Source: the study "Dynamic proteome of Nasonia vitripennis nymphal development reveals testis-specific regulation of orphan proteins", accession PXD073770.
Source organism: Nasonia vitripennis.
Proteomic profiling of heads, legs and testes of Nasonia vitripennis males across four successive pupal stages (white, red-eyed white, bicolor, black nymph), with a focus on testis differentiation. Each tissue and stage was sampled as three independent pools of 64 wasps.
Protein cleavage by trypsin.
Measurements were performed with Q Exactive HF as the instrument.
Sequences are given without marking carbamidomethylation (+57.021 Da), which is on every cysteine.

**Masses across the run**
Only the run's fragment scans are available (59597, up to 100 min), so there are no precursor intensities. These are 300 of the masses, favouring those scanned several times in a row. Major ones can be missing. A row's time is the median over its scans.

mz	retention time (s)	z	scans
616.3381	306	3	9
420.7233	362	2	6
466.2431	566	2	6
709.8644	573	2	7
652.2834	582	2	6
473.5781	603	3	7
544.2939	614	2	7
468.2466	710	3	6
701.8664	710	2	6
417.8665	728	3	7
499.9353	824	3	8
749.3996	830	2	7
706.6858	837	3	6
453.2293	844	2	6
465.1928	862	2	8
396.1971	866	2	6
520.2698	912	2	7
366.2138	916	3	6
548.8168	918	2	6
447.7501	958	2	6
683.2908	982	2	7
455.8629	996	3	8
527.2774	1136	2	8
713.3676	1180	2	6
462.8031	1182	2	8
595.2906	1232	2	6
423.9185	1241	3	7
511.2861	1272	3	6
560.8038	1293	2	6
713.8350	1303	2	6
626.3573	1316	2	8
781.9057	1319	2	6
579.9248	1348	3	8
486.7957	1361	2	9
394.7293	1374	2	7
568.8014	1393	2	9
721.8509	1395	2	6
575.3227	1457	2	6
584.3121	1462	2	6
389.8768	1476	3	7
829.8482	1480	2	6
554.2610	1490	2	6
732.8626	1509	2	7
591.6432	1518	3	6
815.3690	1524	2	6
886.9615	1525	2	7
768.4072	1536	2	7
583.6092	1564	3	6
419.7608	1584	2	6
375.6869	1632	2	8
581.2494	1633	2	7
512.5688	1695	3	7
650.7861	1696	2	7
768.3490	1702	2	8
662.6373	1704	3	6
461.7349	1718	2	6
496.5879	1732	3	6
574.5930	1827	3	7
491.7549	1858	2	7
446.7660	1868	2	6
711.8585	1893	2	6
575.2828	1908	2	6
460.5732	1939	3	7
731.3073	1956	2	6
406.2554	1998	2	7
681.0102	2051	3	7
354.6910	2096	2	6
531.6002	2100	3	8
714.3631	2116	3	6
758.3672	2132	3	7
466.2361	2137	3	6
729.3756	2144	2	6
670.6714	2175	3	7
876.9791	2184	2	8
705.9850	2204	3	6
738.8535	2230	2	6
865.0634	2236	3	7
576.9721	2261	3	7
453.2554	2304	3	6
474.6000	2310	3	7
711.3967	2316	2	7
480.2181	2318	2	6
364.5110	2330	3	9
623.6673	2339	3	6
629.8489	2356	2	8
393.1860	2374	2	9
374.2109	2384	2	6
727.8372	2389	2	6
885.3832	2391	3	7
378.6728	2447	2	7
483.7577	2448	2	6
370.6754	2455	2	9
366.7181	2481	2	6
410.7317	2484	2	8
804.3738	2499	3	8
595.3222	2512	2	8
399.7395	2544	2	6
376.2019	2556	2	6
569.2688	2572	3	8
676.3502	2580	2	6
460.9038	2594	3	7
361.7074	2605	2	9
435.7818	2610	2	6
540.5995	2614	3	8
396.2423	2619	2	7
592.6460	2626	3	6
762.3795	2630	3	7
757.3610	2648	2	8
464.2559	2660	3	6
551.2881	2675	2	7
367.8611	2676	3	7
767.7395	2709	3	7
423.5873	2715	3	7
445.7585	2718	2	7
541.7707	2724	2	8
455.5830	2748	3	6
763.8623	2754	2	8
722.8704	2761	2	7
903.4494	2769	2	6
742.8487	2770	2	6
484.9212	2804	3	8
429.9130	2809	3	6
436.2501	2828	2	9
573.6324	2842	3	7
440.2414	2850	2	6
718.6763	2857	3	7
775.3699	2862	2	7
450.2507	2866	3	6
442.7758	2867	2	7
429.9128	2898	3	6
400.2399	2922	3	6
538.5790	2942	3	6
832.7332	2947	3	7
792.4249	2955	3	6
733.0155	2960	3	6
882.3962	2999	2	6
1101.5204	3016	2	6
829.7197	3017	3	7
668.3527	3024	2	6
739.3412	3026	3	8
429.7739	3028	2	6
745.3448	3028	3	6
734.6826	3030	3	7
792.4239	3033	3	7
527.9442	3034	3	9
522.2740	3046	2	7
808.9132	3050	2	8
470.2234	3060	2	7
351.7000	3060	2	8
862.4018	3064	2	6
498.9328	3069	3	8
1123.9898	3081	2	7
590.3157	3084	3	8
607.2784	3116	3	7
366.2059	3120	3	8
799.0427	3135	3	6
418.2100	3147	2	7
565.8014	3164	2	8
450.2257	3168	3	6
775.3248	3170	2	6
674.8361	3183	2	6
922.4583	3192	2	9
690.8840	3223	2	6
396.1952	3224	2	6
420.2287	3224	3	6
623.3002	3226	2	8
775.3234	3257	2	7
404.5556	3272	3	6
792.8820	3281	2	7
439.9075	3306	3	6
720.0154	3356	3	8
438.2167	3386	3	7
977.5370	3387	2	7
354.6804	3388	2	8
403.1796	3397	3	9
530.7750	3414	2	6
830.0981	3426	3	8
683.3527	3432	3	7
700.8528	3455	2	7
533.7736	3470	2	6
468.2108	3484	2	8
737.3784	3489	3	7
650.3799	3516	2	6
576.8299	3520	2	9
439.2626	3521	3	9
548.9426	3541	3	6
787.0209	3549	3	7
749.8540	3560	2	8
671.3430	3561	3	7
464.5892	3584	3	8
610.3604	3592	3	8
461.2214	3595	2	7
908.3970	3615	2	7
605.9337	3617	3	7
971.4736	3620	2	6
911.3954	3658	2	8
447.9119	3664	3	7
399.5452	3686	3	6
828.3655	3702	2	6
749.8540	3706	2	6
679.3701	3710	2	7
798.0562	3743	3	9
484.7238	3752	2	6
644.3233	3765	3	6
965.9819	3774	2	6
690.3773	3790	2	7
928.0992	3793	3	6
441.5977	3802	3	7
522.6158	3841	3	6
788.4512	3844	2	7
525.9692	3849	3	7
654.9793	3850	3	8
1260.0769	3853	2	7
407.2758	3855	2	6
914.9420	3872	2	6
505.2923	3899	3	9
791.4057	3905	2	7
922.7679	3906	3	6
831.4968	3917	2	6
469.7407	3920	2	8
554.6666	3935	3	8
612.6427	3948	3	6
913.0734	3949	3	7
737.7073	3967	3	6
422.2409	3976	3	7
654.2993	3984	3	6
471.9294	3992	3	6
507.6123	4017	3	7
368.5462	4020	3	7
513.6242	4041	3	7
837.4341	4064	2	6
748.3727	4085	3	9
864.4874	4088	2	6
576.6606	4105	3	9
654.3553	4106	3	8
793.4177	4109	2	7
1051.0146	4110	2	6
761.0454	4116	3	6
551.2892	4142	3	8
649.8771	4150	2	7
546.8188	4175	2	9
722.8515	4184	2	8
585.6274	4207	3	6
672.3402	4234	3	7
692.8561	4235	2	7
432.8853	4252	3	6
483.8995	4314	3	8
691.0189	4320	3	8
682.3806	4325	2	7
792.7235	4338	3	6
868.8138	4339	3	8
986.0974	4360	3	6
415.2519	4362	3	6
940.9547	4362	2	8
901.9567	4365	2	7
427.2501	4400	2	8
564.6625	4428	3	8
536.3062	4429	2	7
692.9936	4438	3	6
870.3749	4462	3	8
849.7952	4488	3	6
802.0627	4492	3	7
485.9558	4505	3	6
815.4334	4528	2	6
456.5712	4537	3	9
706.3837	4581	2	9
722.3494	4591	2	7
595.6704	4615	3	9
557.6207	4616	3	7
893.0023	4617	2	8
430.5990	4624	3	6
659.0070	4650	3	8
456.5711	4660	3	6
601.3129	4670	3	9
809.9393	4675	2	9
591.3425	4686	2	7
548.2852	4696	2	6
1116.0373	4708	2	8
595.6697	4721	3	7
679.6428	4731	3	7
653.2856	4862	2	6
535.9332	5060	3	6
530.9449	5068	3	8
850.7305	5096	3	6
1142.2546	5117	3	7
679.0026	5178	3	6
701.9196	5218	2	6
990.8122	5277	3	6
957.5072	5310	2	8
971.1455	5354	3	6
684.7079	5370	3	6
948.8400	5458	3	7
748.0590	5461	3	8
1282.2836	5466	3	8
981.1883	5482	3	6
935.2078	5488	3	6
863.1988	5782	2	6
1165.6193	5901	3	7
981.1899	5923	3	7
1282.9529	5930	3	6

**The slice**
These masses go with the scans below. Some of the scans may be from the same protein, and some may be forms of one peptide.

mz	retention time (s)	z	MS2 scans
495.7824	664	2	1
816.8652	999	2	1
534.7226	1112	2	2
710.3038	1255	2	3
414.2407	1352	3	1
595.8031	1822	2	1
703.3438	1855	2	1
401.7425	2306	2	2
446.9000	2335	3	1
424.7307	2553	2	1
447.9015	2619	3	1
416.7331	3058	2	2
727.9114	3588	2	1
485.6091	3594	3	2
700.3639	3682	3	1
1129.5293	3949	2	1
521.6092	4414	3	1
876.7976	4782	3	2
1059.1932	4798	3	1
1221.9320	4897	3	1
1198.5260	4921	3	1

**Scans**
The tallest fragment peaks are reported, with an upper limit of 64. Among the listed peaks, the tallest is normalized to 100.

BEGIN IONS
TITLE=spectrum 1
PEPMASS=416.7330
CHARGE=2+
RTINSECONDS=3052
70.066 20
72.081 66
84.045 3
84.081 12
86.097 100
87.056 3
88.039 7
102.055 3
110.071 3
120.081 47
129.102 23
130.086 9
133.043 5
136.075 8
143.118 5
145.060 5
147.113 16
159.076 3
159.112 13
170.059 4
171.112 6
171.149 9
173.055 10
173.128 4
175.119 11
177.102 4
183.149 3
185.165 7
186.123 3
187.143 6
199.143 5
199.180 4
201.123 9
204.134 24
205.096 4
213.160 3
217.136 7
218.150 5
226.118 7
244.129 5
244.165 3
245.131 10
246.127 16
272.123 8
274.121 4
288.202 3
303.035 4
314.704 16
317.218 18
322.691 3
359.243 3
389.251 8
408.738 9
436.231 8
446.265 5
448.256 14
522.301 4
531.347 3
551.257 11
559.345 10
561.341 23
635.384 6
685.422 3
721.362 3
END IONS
Peak assignments:
147.113: y1
204.134: y2
317.218: y3
448.256: y4
561.341: y5
173.055: b2
272.123: b3
129.102: y1-18
130.086: y1-17
186.123: y2-18
88.039: a1
145.060: a2
244.129: a3
143.118: int(LG-28)
171.112: int(LG)
185.165: int(VI-28)
213.160: int(VI)
217.136: int(IM-28)
245.131: int(IM)
72.081: V immonium
84.081: K-17 immonium
86.097: L/I immonium
Proposed peptides:
1. DGVIMLGK [99%]

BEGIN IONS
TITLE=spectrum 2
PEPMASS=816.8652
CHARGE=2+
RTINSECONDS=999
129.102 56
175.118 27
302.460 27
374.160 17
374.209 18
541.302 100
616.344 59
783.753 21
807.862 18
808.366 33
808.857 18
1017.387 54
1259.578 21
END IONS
Peak assignments:
175.118: y1
616.344: y6
1259.578: y11
374.160: b3
1017.387: b8
807.862: p-18^2
808.366: p-17^2
Proposed peptides:
1. GRCPCQEEPSASVR [60%]
2. other [40%]

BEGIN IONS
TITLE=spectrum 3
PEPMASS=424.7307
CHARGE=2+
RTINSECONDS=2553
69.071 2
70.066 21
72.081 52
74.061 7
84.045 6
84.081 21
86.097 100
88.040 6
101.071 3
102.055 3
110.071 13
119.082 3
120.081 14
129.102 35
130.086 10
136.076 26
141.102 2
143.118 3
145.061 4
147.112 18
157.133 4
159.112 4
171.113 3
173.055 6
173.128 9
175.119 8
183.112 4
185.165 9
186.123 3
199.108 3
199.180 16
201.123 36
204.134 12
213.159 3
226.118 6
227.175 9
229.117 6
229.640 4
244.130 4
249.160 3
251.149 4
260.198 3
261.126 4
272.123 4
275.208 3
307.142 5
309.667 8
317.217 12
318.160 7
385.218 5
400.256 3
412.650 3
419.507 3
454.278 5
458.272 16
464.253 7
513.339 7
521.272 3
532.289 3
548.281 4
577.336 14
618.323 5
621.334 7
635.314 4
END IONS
Relative to scan 1, the neutral mass is about 16.00 Da heavier. The peaks in common include scan 1's b2, b3, y1, y2 and y3. Shifted by that mass: that scan's y4 to 464.253, y5 to 577.336.
Peak assignments:
147.112: y1
204.134: y2
317.217: y3
464.253: y4
577.336: y5
173.055: b2
272.123: b3
129.102: y1-18
130.086: y1-17
186.123: y2-18
400.256: y4-64
513.339: y5-64
88.040: a1
145.061: a2
244.130: a3
72.081: V immonium
84.081: K-17 immonium
86.097: L/I immonium
Proposed peptides:
1. DGVIM[Oxidation]LGK [99%]

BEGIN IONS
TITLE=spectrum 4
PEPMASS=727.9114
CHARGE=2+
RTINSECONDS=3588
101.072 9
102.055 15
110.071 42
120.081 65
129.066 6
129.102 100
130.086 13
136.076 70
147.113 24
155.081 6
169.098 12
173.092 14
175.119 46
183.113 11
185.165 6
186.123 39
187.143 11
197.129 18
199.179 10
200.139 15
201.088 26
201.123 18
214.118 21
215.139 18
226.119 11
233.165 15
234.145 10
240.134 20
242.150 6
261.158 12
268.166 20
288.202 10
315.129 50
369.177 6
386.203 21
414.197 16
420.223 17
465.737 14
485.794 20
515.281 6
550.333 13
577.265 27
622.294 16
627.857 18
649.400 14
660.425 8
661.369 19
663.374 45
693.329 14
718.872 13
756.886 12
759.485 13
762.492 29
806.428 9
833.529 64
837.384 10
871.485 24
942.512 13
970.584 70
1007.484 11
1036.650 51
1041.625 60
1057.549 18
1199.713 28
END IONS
Peak assignments:
175.119: y1
288.202: y2
550.333: y4
649.400: y5
762.492: y6
833.529: y7
970.584: y8
485.794: y8^2
1041.625: y9
201.088: b2
315.129: b3
414.197: b4
622.294: b6
693.329: b7
806.428: b8
173.092: a2
386.203: a4
102.055: E immonium
110.071: H immonium
136.076: Y immonium
Proposed peptides:
1. AENVAHALVYVIR [99%]

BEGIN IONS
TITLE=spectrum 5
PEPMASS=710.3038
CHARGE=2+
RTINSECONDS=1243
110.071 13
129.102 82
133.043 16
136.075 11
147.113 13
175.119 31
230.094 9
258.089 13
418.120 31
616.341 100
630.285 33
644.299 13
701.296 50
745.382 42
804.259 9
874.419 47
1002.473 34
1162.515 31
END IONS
Peak assignments:
175.119: y1
616.341: y6
745.382: y7
874.419: y8
1002.473: y9
1162.515: y10
630.285: y11^2
258.089: b2
418.120: b3
804.259: b6
133.043: a1
230.094: a2
701.296: p-18^2
Proposed peptides:
1. CPCQEEPSASVR [99%]

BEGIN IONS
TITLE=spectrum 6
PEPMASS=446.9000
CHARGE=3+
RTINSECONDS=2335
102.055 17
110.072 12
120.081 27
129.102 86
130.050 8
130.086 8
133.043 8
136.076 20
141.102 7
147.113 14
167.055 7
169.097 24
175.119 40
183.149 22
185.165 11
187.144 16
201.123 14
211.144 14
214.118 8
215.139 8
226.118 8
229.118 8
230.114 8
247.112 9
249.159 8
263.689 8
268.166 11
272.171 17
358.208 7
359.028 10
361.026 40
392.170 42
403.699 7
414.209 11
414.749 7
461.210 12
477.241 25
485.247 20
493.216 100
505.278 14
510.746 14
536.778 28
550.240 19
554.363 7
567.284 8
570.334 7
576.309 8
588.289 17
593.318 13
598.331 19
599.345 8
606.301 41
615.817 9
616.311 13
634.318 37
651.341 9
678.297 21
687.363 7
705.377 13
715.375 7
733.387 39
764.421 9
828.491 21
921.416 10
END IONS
Peak assignments:
175.119: y1
392.170: y3
493.216: y4
247.112: y4^2
606.301: y5
358.208: b3
505.278: b4
634.318: b5
733.387: b6
588.289: y5-18
687.363: y6-18
616.311: b5-18
715.375: b6-18
102.055: E immonium
120.081: F immonium
133.043: C(cam) immonium
Proposed peptides:
1. KTQFEVLTGCR [99%]

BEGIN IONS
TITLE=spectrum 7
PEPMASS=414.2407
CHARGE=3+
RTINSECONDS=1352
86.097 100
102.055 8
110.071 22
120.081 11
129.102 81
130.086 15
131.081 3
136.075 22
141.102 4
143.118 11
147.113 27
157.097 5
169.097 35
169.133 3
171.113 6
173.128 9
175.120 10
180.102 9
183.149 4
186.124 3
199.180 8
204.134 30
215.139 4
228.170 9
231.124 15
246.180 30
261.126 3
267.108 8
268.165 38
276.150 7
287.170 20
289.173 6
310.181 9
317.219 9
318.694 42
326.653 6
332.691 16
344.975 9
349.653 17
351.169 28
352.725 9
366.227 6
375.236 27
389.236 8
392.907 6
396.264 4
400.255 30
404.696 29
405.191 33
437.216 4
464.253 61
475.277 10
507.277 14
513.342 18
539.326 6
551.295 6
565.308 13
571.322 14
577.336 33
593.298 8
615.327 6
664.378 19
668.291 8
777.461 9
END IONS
Peak assignments:
147.113: y1
204.134: y2
351.169: y3
464.253: y4
577.336: y5
289.173: y5^2
507.277: y9^2
571.322: y10^2
228.170: b2
551.295: b5
276.150: b5^2
664.378: b6
332.691: b6^2
777.461: b7
389.236: b7^2
129.102: y1-18
130.086: y1-17
186.124: y2-18
287.170: y3-64
400.255: y4-64
513.342: y5-64
475.277: y9-64^2
539.326: y10-64^2
392.907: p-64^3
437.216: int(HEGL)
86.097: L/I immonium
102.055: E immonium
110.071: H immonium
Proposed peptides:
1. VKHEGLLLM[Oxidation]GK [99%]

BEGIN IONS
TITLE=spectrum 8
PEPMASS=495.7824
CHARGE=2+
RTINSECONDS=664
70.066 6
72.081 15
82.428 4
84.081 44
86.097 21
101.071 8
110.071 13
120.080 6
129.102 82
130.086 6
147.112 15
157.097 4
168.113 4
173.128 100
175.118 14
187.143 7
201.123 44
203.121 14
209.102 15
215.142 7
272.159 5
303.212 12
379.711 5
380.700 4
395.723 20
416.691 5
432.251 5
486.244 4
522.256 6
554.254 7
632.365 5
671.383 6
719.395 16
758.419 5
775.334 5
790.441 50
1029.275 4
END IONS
Peak assignments:
175.118: y1
303.212: y2
432.251: y3
632.365: y5
719.395: y6
790.441: y7
395.723: y7^2
201.123: b2
272.159: b3
173.128: a2
72.081: V immonium
84.081: K-17 immonium
Proposed peptides:
1. TVASTVEKR [99%]

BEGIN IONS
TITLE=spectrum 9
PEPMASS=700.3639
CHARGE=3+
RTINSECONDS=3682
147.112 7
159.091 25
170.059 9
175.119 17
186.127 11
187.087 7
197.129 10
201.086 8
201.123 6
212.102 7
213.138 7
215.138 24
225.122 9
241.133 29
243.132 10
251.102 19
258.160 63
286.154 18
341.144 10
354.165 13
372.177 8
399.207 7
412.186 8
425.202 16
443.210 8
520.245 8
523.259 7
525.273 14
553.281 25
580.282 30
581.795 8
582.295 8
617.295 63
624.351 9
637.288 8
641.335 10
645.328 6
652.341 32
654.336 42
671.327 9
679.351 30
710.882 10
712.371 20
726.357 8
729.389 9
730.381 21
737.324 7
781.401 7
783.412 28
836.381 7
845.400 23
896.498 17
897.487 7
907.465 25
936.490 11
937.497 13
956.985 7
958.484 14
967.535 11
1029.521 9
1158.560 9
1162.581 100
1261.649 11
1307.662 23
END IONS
Peak assignments:
175.119: y1
523.259: y4
580.282: y5
679.351: y6
936.490: y9
1162.581: y11
581.795: y11^2
1261.649: y12
907.465: y18^2
956.985: y19^2
286.154: b2
937.497: b9
582.295: b11^2
258.160: a2
159.091: W immonium
Proposed peptides:
1. WVSASLGHVPEGSIVGGYQR [99%]

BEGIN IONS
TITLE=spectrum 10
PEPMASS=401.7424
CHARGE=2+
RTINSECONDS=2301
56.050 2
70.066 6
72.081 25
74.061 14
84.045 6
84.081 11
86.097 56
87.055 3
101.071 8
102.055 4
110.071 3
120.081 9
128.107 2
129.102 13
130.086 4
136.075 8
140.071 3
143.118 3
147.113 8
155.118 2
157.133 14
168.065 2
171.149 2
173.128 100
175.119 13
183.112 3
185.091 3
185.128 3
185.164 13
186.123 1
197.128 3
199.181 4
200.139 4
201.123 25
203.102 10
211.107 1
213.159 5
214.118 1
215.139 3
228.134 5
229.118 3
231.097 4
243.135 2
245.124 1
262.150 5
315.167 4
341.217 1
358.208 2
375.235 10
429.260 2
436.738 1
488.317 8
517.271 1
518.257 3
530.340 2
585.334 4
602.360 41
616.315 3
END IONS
Peak assignments:
175.119: y1
262.150: y2
375.235: y3
488.317: y4
602.360: y5
201.123: b2
315.167: b3
245.124: y2-17
358.208: y3-17
585.334: y5-17
183.112: b2-18
74.061: a1
173.128: a2
186.123: int(VN-28)
200.139: int(NL-28)
214.118: int(VN)
228.134: int(NL)
341.217: int(NLL)
72.081: V immonium
86.097: L/I immonium
87.055: N immonium
Proposed peptides:
1. TVNLLSR [99%]

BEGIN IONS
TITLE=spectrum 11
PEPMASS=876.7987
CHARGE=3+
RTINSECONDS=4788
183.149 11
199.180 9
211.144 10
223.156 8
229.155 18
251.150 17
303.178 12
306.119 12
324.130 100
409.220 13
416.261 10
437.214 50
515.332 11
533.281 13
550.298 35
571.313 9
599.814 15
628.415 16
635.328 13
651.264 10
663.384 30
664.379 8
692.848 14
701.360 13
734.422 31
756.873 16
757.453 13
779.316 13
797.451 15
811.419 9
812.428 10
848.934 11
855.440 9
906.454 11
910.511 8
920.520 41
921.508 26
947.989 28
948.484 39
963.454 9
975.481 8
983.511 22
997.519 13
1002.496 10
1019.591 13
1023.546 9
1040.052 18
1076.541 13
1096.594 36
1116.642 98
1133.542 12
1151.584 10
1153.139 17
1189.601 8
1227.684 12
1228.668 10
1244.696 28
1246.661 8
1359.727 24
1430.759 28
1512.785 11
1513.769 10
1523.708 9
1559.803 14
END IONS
Peak assignments:
303.178: y3
416.261: y4
515.332: y5
628.415: y6
757.453: y7
920.520: y8
1019.591: y9
1116.642: y10
1244.696: y11
1359.727: y12
1430.759: y13
1559.803: y14
848.934: y15^2
947.989: y17^2
983.511: y18^2
1040.052: y19^2
1096.594: y20^2
1153.139: y21^2
324.130: b3
437.214: b4
550.298: b5
663.384: b6
734.422: b7
599.814: b11^2
635.328: b12^2
692.848: b13^2
756.873: b14^2
1227.684: y11-17
306.119: b3-18
409.220: a4
223.156: int(HI-28)
251.150: int(HI)
948.484: y17^2 iso1
Proposed peptides:
1. DAHILLAPTHEADQPVYEIVLGAR [99%]

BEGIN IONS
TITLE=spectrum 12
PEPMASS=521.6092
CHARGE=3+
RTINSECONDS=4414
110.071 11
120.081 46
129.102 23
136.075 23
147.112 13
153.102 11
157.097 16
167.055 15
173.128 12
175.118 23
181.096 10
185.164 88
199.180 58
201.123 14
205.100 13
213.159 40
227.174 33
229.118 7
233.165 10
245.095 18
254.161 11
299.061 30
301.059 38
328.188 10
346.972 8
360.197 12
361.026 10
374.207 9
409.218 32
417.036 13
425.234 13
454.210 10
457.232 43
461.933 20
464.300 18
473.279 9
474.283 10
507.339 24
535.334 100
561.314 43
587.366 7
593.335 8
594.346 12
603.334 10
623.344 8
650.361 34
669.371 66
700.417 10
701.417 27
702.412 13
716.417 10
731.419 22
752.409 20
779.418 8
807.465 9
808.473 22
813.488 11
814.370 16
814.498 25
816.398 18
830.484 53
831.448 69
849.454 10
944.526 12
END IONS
Peak assignments:
175.118: y1
409.218: y3
669.371: y5
816.398: y6
457.232: y7^2
650.361: b6
374.207: b7^2
752.409: y6-64
849.454: y7-64
425.234: y7-64^2
561.314: b5-18
464.300: int(PRPL)
535.334: int(PRPLA)
120.081: F immonium
Proposed peptides:
1. DPRPLAPM[Oxidation]FLSFR [90%]
Apparently also in the isolation window: VLDIVDELK (2+, m/z 522.30): y1 147.112, b2 213.159, b3 328.188, y5 603.334, y6 716.417, y7 831.448, y8 944.526

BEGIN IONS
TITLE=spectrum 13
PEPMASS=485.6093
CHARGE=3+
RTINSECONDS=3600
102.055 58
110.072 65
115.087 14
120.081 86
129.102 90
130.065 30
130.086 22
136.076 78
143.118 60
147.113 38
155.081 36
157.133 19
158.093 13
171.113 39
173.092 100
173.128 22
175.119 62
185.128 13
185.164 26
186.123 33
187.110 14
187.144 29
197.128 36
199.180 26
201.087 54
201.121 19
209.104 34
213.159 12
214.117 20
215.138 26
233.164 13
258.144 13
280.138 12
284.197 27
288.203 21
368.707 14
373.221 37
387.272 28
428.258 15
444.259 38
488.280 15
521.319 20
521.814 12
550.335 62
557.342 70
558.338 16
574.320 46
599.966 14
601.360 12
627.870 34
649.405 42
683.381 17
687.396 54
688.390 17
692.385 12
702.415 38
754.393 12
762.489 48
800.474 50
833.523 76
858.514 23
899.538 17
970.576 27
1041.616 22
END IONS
Same neutral mass as scan 4, at another charge and at about the same time. Recurring here: scan 4's y1, y2, y4, y5, y6, y7, y8 and y9.
Peak assignments:
175.119: y1
288.203: y2
387.272: y3
550.335: y4
649.405: y5
762.489: y6
833.523: y7
970.576: y8
1041.616: y9
521.319: y9^2
627.870: y11^2
692.385: y12^2
201.087: b2
158.093: y1-17
683.381: y12-18^2
173.092: a2
280.138: int(AHA)
284.197: int(ALV)
102.055: E immonium
110.072: H immonium
136.076: Y immonium
Proposed peptides:
1. AENVAHALVYVIR [99%]

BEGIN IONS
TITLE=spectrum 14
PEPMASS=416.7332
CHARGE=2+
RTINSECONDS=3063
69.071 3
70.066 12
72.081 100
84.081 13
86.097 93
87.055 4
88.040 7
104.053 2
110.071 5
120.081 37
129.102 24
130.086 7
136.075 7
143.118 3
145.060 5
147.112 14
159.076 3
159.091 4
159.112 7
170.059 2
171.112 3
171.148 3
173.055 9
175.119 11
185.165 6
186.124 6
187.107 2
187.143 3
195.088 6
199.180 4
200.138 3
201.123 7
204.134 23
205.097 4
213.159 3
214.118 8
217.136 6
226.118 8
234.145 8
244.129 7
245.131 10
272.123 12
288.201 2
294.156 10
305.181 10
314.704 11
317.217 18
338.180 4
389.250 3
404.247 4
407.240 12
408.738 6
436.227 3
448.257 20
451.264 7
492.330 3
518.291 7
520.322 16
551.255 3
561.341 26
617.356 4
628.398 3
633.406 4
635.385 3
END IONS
The same precursor as scan 1 and at about the same time. The peaks in common include scan 1's b2, b3, y1, y2, y3, y4 and y5.
Peak assignments:
147.112: y1
204.134: y2
317.217: y3
448.257: y4
561.341: y5
173.055: b2
272.123: b3
129.102: y1-18
130.086: y1-17
186.124: y2-18
187.107: y2-17
88.040: a1
145.060: a2
244.129: a3
143.118: int(LG-28)
171.112: int(LG)
185.165: int(VI-28)
213.159: int(VI)
217.136: int(IM-28)
245.131: int(IM)
72.081: V immonium
84.081: K-17 immonium
86.097: L/I immonium
104.053: M immonium
Proposed peptides:
1. DGVIMLGK [99%]

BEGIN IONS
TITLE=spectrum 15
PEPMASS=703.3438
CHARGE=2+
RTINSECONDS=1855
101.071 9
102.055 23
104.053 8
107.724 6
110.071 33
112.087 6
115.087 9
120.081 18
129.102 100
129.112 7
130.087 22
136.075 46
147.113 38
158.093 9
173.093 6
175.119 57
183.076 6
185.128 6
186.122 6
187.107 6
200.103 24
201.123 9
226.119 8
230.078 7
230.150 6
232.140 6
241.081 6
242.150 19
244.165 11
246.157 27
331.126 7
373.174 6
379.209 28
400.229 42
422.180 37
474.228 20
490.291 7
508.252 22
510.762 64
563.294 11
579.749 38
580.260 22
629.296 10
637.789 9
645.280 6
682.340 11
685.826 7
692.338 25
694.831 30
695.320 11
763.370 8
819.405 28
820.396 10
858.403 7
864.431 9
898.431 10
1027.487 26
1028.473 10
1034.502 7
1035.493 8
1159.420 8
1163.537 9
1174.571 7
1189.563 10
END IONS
Peak assignments:
175.119: y1
232.140: y2
379.209: y3
508.252: y4
864.431: y7
510.762: y8^2
200.103: b2
898.431: b8
1027.487: b9
1174.571: b10
158.093: y1-17
1189.563: y10-17
183.076: b2-17
694.831: p-17^2
101.071: Q immonium
102.055: E immonium
112.087: R-17 immonium
120.081: F immonium
129.112: R immonium
Proposed peptides:
1. AQADRLNEEFGR [99%]

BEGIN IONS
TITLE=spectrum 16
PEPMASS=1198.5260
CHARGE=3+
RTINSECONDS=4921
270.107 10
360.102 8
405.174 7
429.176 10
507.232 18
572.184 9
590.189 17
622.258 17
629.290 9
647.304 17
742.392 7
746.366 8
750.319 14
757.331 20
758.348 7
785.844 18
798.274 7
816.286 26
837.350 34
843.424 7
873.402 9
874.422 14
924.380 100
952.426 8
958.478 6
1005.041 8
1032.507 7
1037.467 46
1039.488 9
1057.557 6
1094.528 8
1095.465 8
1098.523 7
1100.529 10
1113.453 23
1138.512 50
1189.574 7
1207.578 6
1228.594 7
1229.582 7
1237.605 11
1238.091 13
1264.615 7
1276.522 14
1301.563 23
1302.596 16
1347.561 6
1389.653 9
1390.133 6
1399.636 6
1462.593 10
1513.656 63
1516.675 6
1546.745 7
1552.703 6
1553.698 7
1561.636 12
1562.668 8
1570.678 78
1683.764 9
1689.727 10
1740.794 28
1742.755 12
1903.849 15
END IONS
Peak assignments:
507.232: y4
622.258: y5
750.319: y6
837.350: y7
924.380: y8
1037.467: y9
1138.512: y10
1301.563: y11
1513.656: y13
757.331: y13^2
1570.678: y14
785.844: y14^2
1683.764: y15
1740.794: y16
1903.849: y17
952.426: y17^2
590.189: b5
816.286: b7
1113.453: b10
1276.522: b11
1347.561: b12
1462.593: b13
1561.636: b14
1689.727: b15
572.184: b5-18
798.274: b7-18
270.107: int(GPD)
360.102: int(DED)
647.304: int(PSLYAD)
Proposed peptides:
1. ETDEDPEPSLYADVQYGLGPDYTISSQDCTAR isolated at M+1 [98%]

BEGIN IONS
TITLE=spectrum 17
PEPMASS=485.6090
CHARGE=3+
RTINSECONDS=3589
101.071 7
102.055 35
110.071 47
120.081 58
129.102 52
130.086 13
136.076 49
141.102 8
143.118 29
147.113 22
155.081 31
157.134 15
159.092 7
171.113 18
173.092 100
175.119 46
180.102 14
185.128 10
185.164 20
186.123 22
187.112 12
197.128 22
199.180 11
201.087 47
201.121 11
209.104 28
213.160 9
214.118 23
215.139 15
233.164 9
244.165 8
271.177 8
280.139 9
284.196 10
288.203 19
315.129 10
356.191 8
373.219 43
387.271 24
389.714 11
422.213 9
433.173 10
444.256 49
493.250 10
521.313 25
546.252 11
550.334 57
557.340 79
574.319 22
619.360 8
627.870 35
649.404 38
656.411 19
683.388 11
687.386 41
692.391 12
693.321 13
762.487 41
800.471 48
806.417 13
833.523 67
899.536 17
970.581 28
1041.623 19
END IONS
Same precursor as scan 13 and at about the same time. Shared peaks include scan 13's y5, y6, y7, y8, y9, y9^2, y11^2 and y12^2.
Peak assignments:
175.119: y1
288.203: y2
387.271: y3
550.334: y4
649.404: y5
762.487: y6
833.523: y7
970.581: y8
1041.623: y9
521.313: y9^2
627.870: y11^2
692.391: y12^2
201.087: b2
315.129: b3
806.417: b8
271.177: y2-17
619.360: y11-17^2
683.388: y12-18^2
173.092: a2
143.118: int(VA-28)
157.134: int(AL-28)
171.113: int(VA)
185.128: int(AL)
185.164: int(LV-28)
186.123: int(NV-28)
209.104: int(AH)
213.160: int(LV)
214.118: int(NV)
280.139: int(AHA)
284.196: int(ALV)
422.213: int(NVAH)
102.055: E immonium
110.071: H immonium
136.076: Y immonium
Proposed peptides:
1. AENVAHALVYVIR [99%]

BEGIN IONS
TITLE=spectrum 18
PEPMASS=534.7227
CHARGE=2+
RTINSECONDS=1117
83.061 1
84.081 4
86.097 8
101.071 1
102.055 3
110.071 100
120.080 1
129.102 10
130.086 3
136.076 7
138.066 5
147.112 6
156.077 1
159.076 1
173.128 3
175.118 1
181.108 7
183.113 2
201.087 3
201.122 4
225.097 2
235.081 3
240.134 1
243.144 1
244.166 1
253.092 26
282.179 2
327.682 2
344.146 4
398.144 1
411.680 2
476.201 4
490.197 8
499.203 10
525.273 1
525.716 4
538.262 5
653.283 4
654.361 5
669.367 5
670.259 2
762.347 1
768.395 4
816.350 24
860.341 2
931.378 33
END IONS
Peak assignments:
538.262: y4
653.283: y5
816.350: y6
931.378: y7
253.092: b2
344.146: b5^2
490.197: b7^2
201.087: y2-18
235.081: b2-18
398.144: b3-18
670.259: b5-17
225.097: a2
525.716: p-18^2
102.055: E immonium
110.071: H immonium
136.076: Y immonium
Proposed peptides:
1. HDYDRYEA [99%]

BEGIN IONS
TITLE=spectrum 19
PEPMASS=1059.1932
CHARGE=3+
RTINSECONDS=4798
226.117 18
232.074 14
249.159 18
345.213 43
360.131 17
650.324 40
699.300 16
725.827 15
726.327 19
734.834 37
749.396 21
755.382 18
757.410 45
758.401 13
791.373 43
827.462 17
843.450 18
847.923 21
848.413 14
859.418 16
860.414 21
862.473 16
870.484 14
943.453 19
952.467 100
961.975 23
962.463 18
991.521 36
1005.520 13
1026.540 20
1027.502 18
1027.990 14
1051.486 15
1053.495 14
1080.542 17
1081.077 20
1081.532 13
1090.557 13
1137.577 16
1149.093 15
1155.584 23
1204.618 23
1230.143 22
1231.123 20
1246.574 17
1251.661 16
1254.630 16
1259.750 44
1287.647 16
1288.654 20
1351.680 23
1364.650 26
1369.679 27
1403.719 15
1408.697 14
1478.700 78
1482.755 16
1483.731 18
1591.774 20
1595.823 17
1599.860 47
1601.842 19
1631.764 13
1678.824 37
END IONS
Peak assignments:
345.213: y3
757.410: y7
870.484: y8
1403.719: y12
1599.860: y14
1080.542: y19^2
1230.143: y21^2
1351.680: y24^2
1408.697: y25^2
232.074: b2
360.131: b3
1246.574: b11
699.300: b7-18
1053.495: p-17^3
Proposed peptides:
1. CAQNGSVWITEDSKPVYEIQLPDSLPTK [90%]

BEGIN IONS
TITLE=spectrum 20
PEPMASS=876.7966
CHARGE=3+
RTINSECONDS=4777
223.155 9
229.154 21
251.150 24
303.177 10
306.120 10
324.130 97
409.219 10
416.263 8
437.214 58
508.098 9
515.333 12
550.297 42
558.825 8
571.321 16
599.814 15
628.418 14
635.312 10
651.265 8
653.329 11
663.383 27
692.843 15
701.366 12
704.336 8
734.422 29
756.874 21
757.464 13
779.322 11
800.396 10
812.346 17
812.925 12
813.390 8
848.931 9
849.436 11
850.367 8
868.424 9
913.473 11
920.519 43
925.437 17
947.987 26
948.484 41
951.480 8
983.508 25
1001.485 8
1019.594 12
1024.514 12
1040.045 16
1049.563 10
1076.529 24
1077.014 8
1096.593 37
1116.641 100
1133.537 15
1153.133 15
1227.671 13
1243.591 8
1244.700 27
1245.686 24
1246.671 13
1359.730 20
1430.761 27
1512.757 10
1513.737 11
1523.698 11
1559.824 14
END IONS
The same precursor as scan 11 and at about the same time. Recurring here: that scan's y13, y14, y15^2, y17^2, y18^2, y19^2, y20^2 and y21^2.
Peak assignments:
303.177: y3
416.263: y4
515.333: y5
628.418: y6
757.464: y7
920.519: y8
1019.594: y9
1116.641: y10
558.825: y10^2
1244.700: y11
1359.730: y12
1430.761: y13
1559.824: y14
848.931: y15^2
947.987: y17^2
983.508: y18^2
1040.045: y19^2
1096.593: y20^2
1153.133: y21^2
324.130: b3
437.214: b4
550.297: b5
663.383: b6
734.422: b7
599.814: b11^2
692.843: b13^2
1512.757: b14
756.874: b14^2
1227.671: y11-17
306.120: b3-18
409.219: a4
223.155: int(HI-28)
251.150: int(HI)
849.436: y15^2 iso1
948.484: y17^2 iso1
Proposed peptides:
1. DAHILLAPTHEADQPVYEIVLGAR [99%]

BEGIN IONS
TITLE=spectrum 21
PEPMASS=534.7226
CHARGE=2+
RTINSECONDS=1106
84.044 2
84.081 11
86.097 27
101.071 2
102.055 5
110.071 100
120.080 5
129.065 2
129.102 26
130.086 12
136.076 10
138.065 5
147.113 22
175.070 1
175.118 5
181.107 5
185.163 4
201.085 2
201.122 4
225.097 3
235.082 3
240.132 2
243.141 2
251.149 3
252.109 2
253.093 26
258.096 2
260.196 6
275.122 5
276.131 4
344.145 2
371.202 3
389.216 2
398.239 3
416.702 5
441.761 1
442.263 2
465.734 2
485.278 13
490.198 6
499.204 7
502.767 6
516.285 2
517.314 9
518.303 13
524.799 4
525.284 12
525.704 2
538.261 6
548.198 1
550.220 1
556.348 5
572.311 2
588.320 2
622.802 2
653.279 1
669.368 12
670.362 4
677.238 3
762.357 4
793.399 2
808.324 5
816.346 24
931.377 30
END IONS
Same precursor as scan 18 and at about the same time. Recurring here: scan 18's b2, b5^2, b7^2, y4, y6 and y7.
Peak assignments:
538.261: y4
816.346: y6
931.377: y7
253.093: b2
344.145: b5^2
490.198: b7^2
201.085: y2-18
235.082: b2-18
225.097: a2
84.044: E-18 immonium
102.055: E immonium
110.071: H immonium
136.076: Y immonium
Proposed peptides:
1. HDYDRYEA [99%]

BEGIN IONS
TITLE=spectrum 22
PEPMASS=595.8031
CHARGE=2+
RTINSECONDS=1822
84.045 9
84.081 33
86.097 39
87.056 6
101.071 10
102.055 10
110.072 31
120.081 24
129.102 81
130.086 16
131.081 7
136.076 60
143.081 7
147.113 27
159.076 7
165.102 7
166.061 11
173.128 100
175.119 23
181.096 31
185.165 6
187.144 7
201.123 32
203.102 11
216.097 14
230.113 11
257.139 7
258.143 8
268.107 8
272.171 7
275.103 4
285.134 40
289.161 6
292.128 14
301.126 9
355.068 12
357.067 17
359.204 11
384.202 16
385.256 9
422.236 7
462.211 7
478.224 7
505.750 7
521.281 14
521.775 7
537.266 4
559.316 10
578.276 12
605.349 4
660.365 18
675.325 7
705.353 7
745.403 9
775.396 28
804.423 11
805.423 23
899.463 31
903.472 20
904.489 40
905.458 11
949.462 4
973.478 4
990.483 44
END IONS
Peak assignments:
175.119: y1
272.171: y2
359.204: y3
559.316: y5
660.365: y6
775.396: y7
990.483: y9
201.123: b2
173.128: a2
84.045: Q-17 immonium
86.097: L/I immonium
101.071: Q immonium
Proposed peptides:
1. SISQDTSLSPR [99%]

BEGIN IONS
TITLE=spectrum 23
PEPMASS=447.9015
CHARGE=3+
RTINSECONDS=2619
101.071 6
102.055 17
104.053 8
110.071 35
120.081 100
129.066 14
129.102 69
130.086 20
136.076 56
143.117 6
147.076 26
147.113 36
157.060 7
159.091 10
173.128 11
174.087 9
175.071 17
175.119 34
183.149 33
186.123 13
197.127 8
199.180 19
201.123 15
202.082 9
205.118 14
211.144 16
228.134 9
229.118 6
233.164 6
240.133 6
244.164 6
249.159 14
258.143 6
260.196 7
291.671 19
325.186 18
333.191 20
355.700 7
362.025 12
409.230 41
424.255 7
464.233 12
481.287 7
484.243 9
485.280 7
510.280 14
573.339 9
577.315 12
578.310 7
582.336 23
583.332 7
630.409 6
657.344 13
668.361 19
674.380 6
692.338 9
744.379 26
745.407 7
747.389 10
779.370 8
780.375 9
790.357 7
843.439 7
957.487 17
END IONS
Peak assignments:
175.119: y1
409.230: y3
205.118: y3^2
510.280: y4
657.344: y5
744.379: y6
843.439: y7
957.487: y8
175.071: b2
157.060: b2-18
147.076: a2
325.186: int(PIN)
424.255: int(PINV)
110.071: H immonium
120.081: F immonium
Proposed peptides:
1. SSPINVSFTPHR [99%]

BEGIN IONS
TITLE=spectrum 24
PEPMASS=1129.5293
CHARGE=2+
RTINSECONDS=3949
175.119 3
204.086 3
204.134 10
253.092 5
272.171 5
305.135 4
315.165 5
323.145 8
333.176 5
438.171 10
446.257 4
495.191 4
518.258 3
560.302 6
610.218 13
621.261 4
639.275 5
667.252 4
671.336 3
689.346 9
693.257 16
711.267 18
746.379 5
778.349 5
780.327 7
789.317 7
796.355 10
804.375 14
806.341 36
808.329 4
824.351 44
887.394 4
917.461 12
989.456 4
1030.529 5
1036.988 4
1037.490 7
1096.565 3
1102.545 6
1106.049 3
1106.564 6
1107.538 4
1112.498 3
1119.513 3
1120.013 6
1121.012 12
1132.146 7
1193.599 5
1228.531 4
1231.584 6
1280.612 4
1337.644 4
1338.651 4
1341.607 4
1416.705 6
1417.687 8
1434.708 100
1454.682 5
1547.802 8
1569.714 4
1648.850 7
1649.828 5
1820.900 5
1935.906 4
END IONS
Peak assignments:
204.134: y2
333.176: y3
446.257: y4
560.302: y5
689.346: y6
804.375: y7
917.461: y8
1030.529: y9
1193.599: y10
1280.612: y11
1337.644: y12
1434.708: y13
1547.802: y14
1648.850: y15
1820.900: y17
1935.906: y18
1036.988: y19^2
323.145: b3
438.171: b4
495.191: b5
610.218: b6
711.267: b7
824.351: b8
1228.531: b12
1341.607: b13
1454.682: b14
1569.714: b15
315.165: y3-18
671.336: y6-18
1416.705: y13-18
1417.687: y13-17
305.135: b3-18
693.257: b7-18
806.341: b8-18
796.355: a8
1121.012: p-17^2
253.092: int(HD)
518.258: int(PGSYI)
1037.490: y19^2 iso1
1338.651: y12 iso1
Proposed peptides:
1. ANHDGDTIPGSYIIDENLEGK [99%]

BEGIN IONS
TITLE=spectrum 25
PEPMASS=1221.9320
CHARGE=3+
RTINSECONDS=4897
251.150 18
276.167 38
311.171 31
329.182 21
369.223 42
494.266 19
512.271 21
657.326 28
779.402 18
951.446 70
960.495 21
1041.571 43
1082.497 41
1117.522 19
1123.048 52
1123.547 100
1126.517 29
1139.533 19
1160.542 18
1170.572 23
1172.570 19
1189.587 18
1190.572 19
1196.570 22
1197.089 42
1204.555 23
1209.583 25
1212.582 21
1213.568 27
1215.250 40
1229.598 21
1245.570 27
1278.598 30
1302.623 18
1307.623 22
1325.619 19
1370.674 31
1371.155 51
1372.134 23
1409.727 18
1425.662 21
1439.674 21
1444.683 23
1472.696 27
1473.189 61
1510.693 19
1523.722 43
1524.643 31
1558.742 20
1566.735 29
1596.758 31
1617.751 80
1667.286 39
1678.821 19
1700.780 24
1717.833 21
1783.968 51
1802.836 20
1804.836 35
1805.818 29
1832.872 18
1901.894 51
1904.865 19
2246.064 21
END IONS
Peak assignments:
494.266: y4
657.326: y5
1041.571: y9
1596.758: y14
1832.872: y16
1123.048: y20^2
1196.570: y21^2
1371.155: y24^2
1444.683: y25^2
1473.189: y26^2
1523.722: y27^2
1617.751: y29^2
1667.286: y30^2
329.182: b3
1678.821: y15-17
1558.742: y28-17^2
311.171: b3-18
512.271: b5-17
960.495: b10-18
1215.250: p-18^3
1123.547: y20^2 iso1
Proposed peptides:
1. QTVVTSTGFGQ[Deamidated]YFPLSDHVSHSEDGITLYFTAR isolated at M+2 [85%]
2. other [15%]

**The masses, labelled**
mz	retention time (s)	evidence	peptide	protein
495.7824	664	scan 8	TVASTVEKR	Uncharacterized protein (A0A7M7GHF5)
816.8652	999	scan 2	GRCPCQEEPSASVR (uncertain)	Farnesoic acid O-methyl transferase domain-containing protein (A0A7M7G815), if the peptide is right
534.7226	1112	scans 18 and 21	HDYDRYEA	Farnesoic acid O-methyl transferase domain-containing protein (A0A7M7G815)
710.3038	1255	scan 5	CPCQEEPSASVR	Farnesoic acid O-methyl transferase domain-containing protein (A0A7M7G815)
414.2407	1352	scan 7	VKHEGLLLM[Oxidation]GK	Farnesoic acid O-methyl transferase domain-containing protein (A0A7M7G815)
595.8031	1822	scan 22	SISQDTSLSPR	Uncharacterized protein (A0A7M7GHF5)
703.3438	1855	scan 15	AQADRLNEEFGR	15-hydroxyprostaglandin dehydrogenase [NAD(+)]-like (A0A7M7G6X8)
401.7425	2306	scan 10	TVNLLSR	Farnesoic acid O-methyl transferase domain-containing protein (A0A7M7G815)
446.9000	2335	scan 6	KTQFEVLTGCR	Farnesoic acid O-methyl transferase domain-containing protein (A0A7M7G815)
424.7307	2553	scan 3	DGVIM[Oxidation]LGK	Farnesoic acid O-methyl transferase domain-containing protein (A0A7M7G815)
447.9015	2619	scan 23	SSPINVSFTPHR	Uncharacterized protein (A0A7M7GHF5)
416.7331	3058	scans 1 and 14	DGVIMLGK	Farnesoic acid O-methyl transferase domain-containing protein (A0A7M7G815)
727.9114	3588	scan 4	AENVAHALVYVIR	15-hydroxyprostaglandin dehydrogenase [NAD(+)]-like (A0A7M7G6X8)
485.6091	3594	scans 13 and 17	AENVAHALVYVIR	15-hydroxyprostaglandin dehydrogenase [NAD(+)]-like (A0A7M7G6X8)
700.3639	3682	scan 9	WVSASLGHVPEGSIVGGYQR	Farnesoic acid O-methyl transferase domain-containing protein (A0A7M7G815)
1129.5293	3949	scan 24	ANHDGDTIPGSYIIDENLEGK	Farnesoic acid O-methyl transferase domain-containing protein (A0A7M7G815)
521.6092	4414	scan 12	DPRPLAPM[Oxidation]FLSFR	Farnesoic acid O-methyl transferase domain-containing protein (A0A7M7G815)
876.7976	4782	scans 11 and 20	DAHILLAPTHEADQPVYEIVLGAR	Farnesoic acid O-methyl transferase domain-containing protein (A0A7M7G815)
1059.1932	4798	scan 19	CAQNGSVWITEDSKPVYEIQLPDSLPTK	15-hydroxyprostaglandin dehydrogenase [NAD(+)]-like (A0A7M7G6X8)
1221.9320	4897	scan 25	QTVVTSTGFGQ[Deamidated]YFPLSDHVSHSEDGITLYFTAR isolated at M+2	Farnesoic acid O-methyl transferase domain-containing protein (A0A7M7G815)
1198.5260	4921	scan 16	ETDEDPEPSLYADVQYGLGPDYTISSQDCTAR isolated at M+1	Farnesoic acid O-methyl transferase domain-containing protein (A0A7M7G815)

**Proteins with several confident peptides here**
- Scans 1, 3, 5, 6, 7, 9, 10, 11, 12, 14, 16, 18, 20, 21, 24 and 25: 12 peptides of Farnesoic acid O-methyl transferase domain-containing protein (100123099, A0A7M7G815). These scans cover residues 61-84, 95-113, 148-160, 186-218, 282-289, 317-348, 376-396, 408-418, 421-440, 450-460 and 543-550 of its 550 residues. Scan 2 may belong here too.
- Scans 4, 13, 15, 17 and 19: 3 peptides of 15-hydroxyprostaglandin dehydrogenase [NAD(+)]-like (A0A7M7G6X8). These scans cover residues 112-123 and 286-326 of its 329 residues.
- Scans 8, 22 and 23: 3 peptides of Uncharacterized protein (A0A7M7GHF5). These scans cover residues 205-216, 528-538 and 879-887 of its 1036 residues.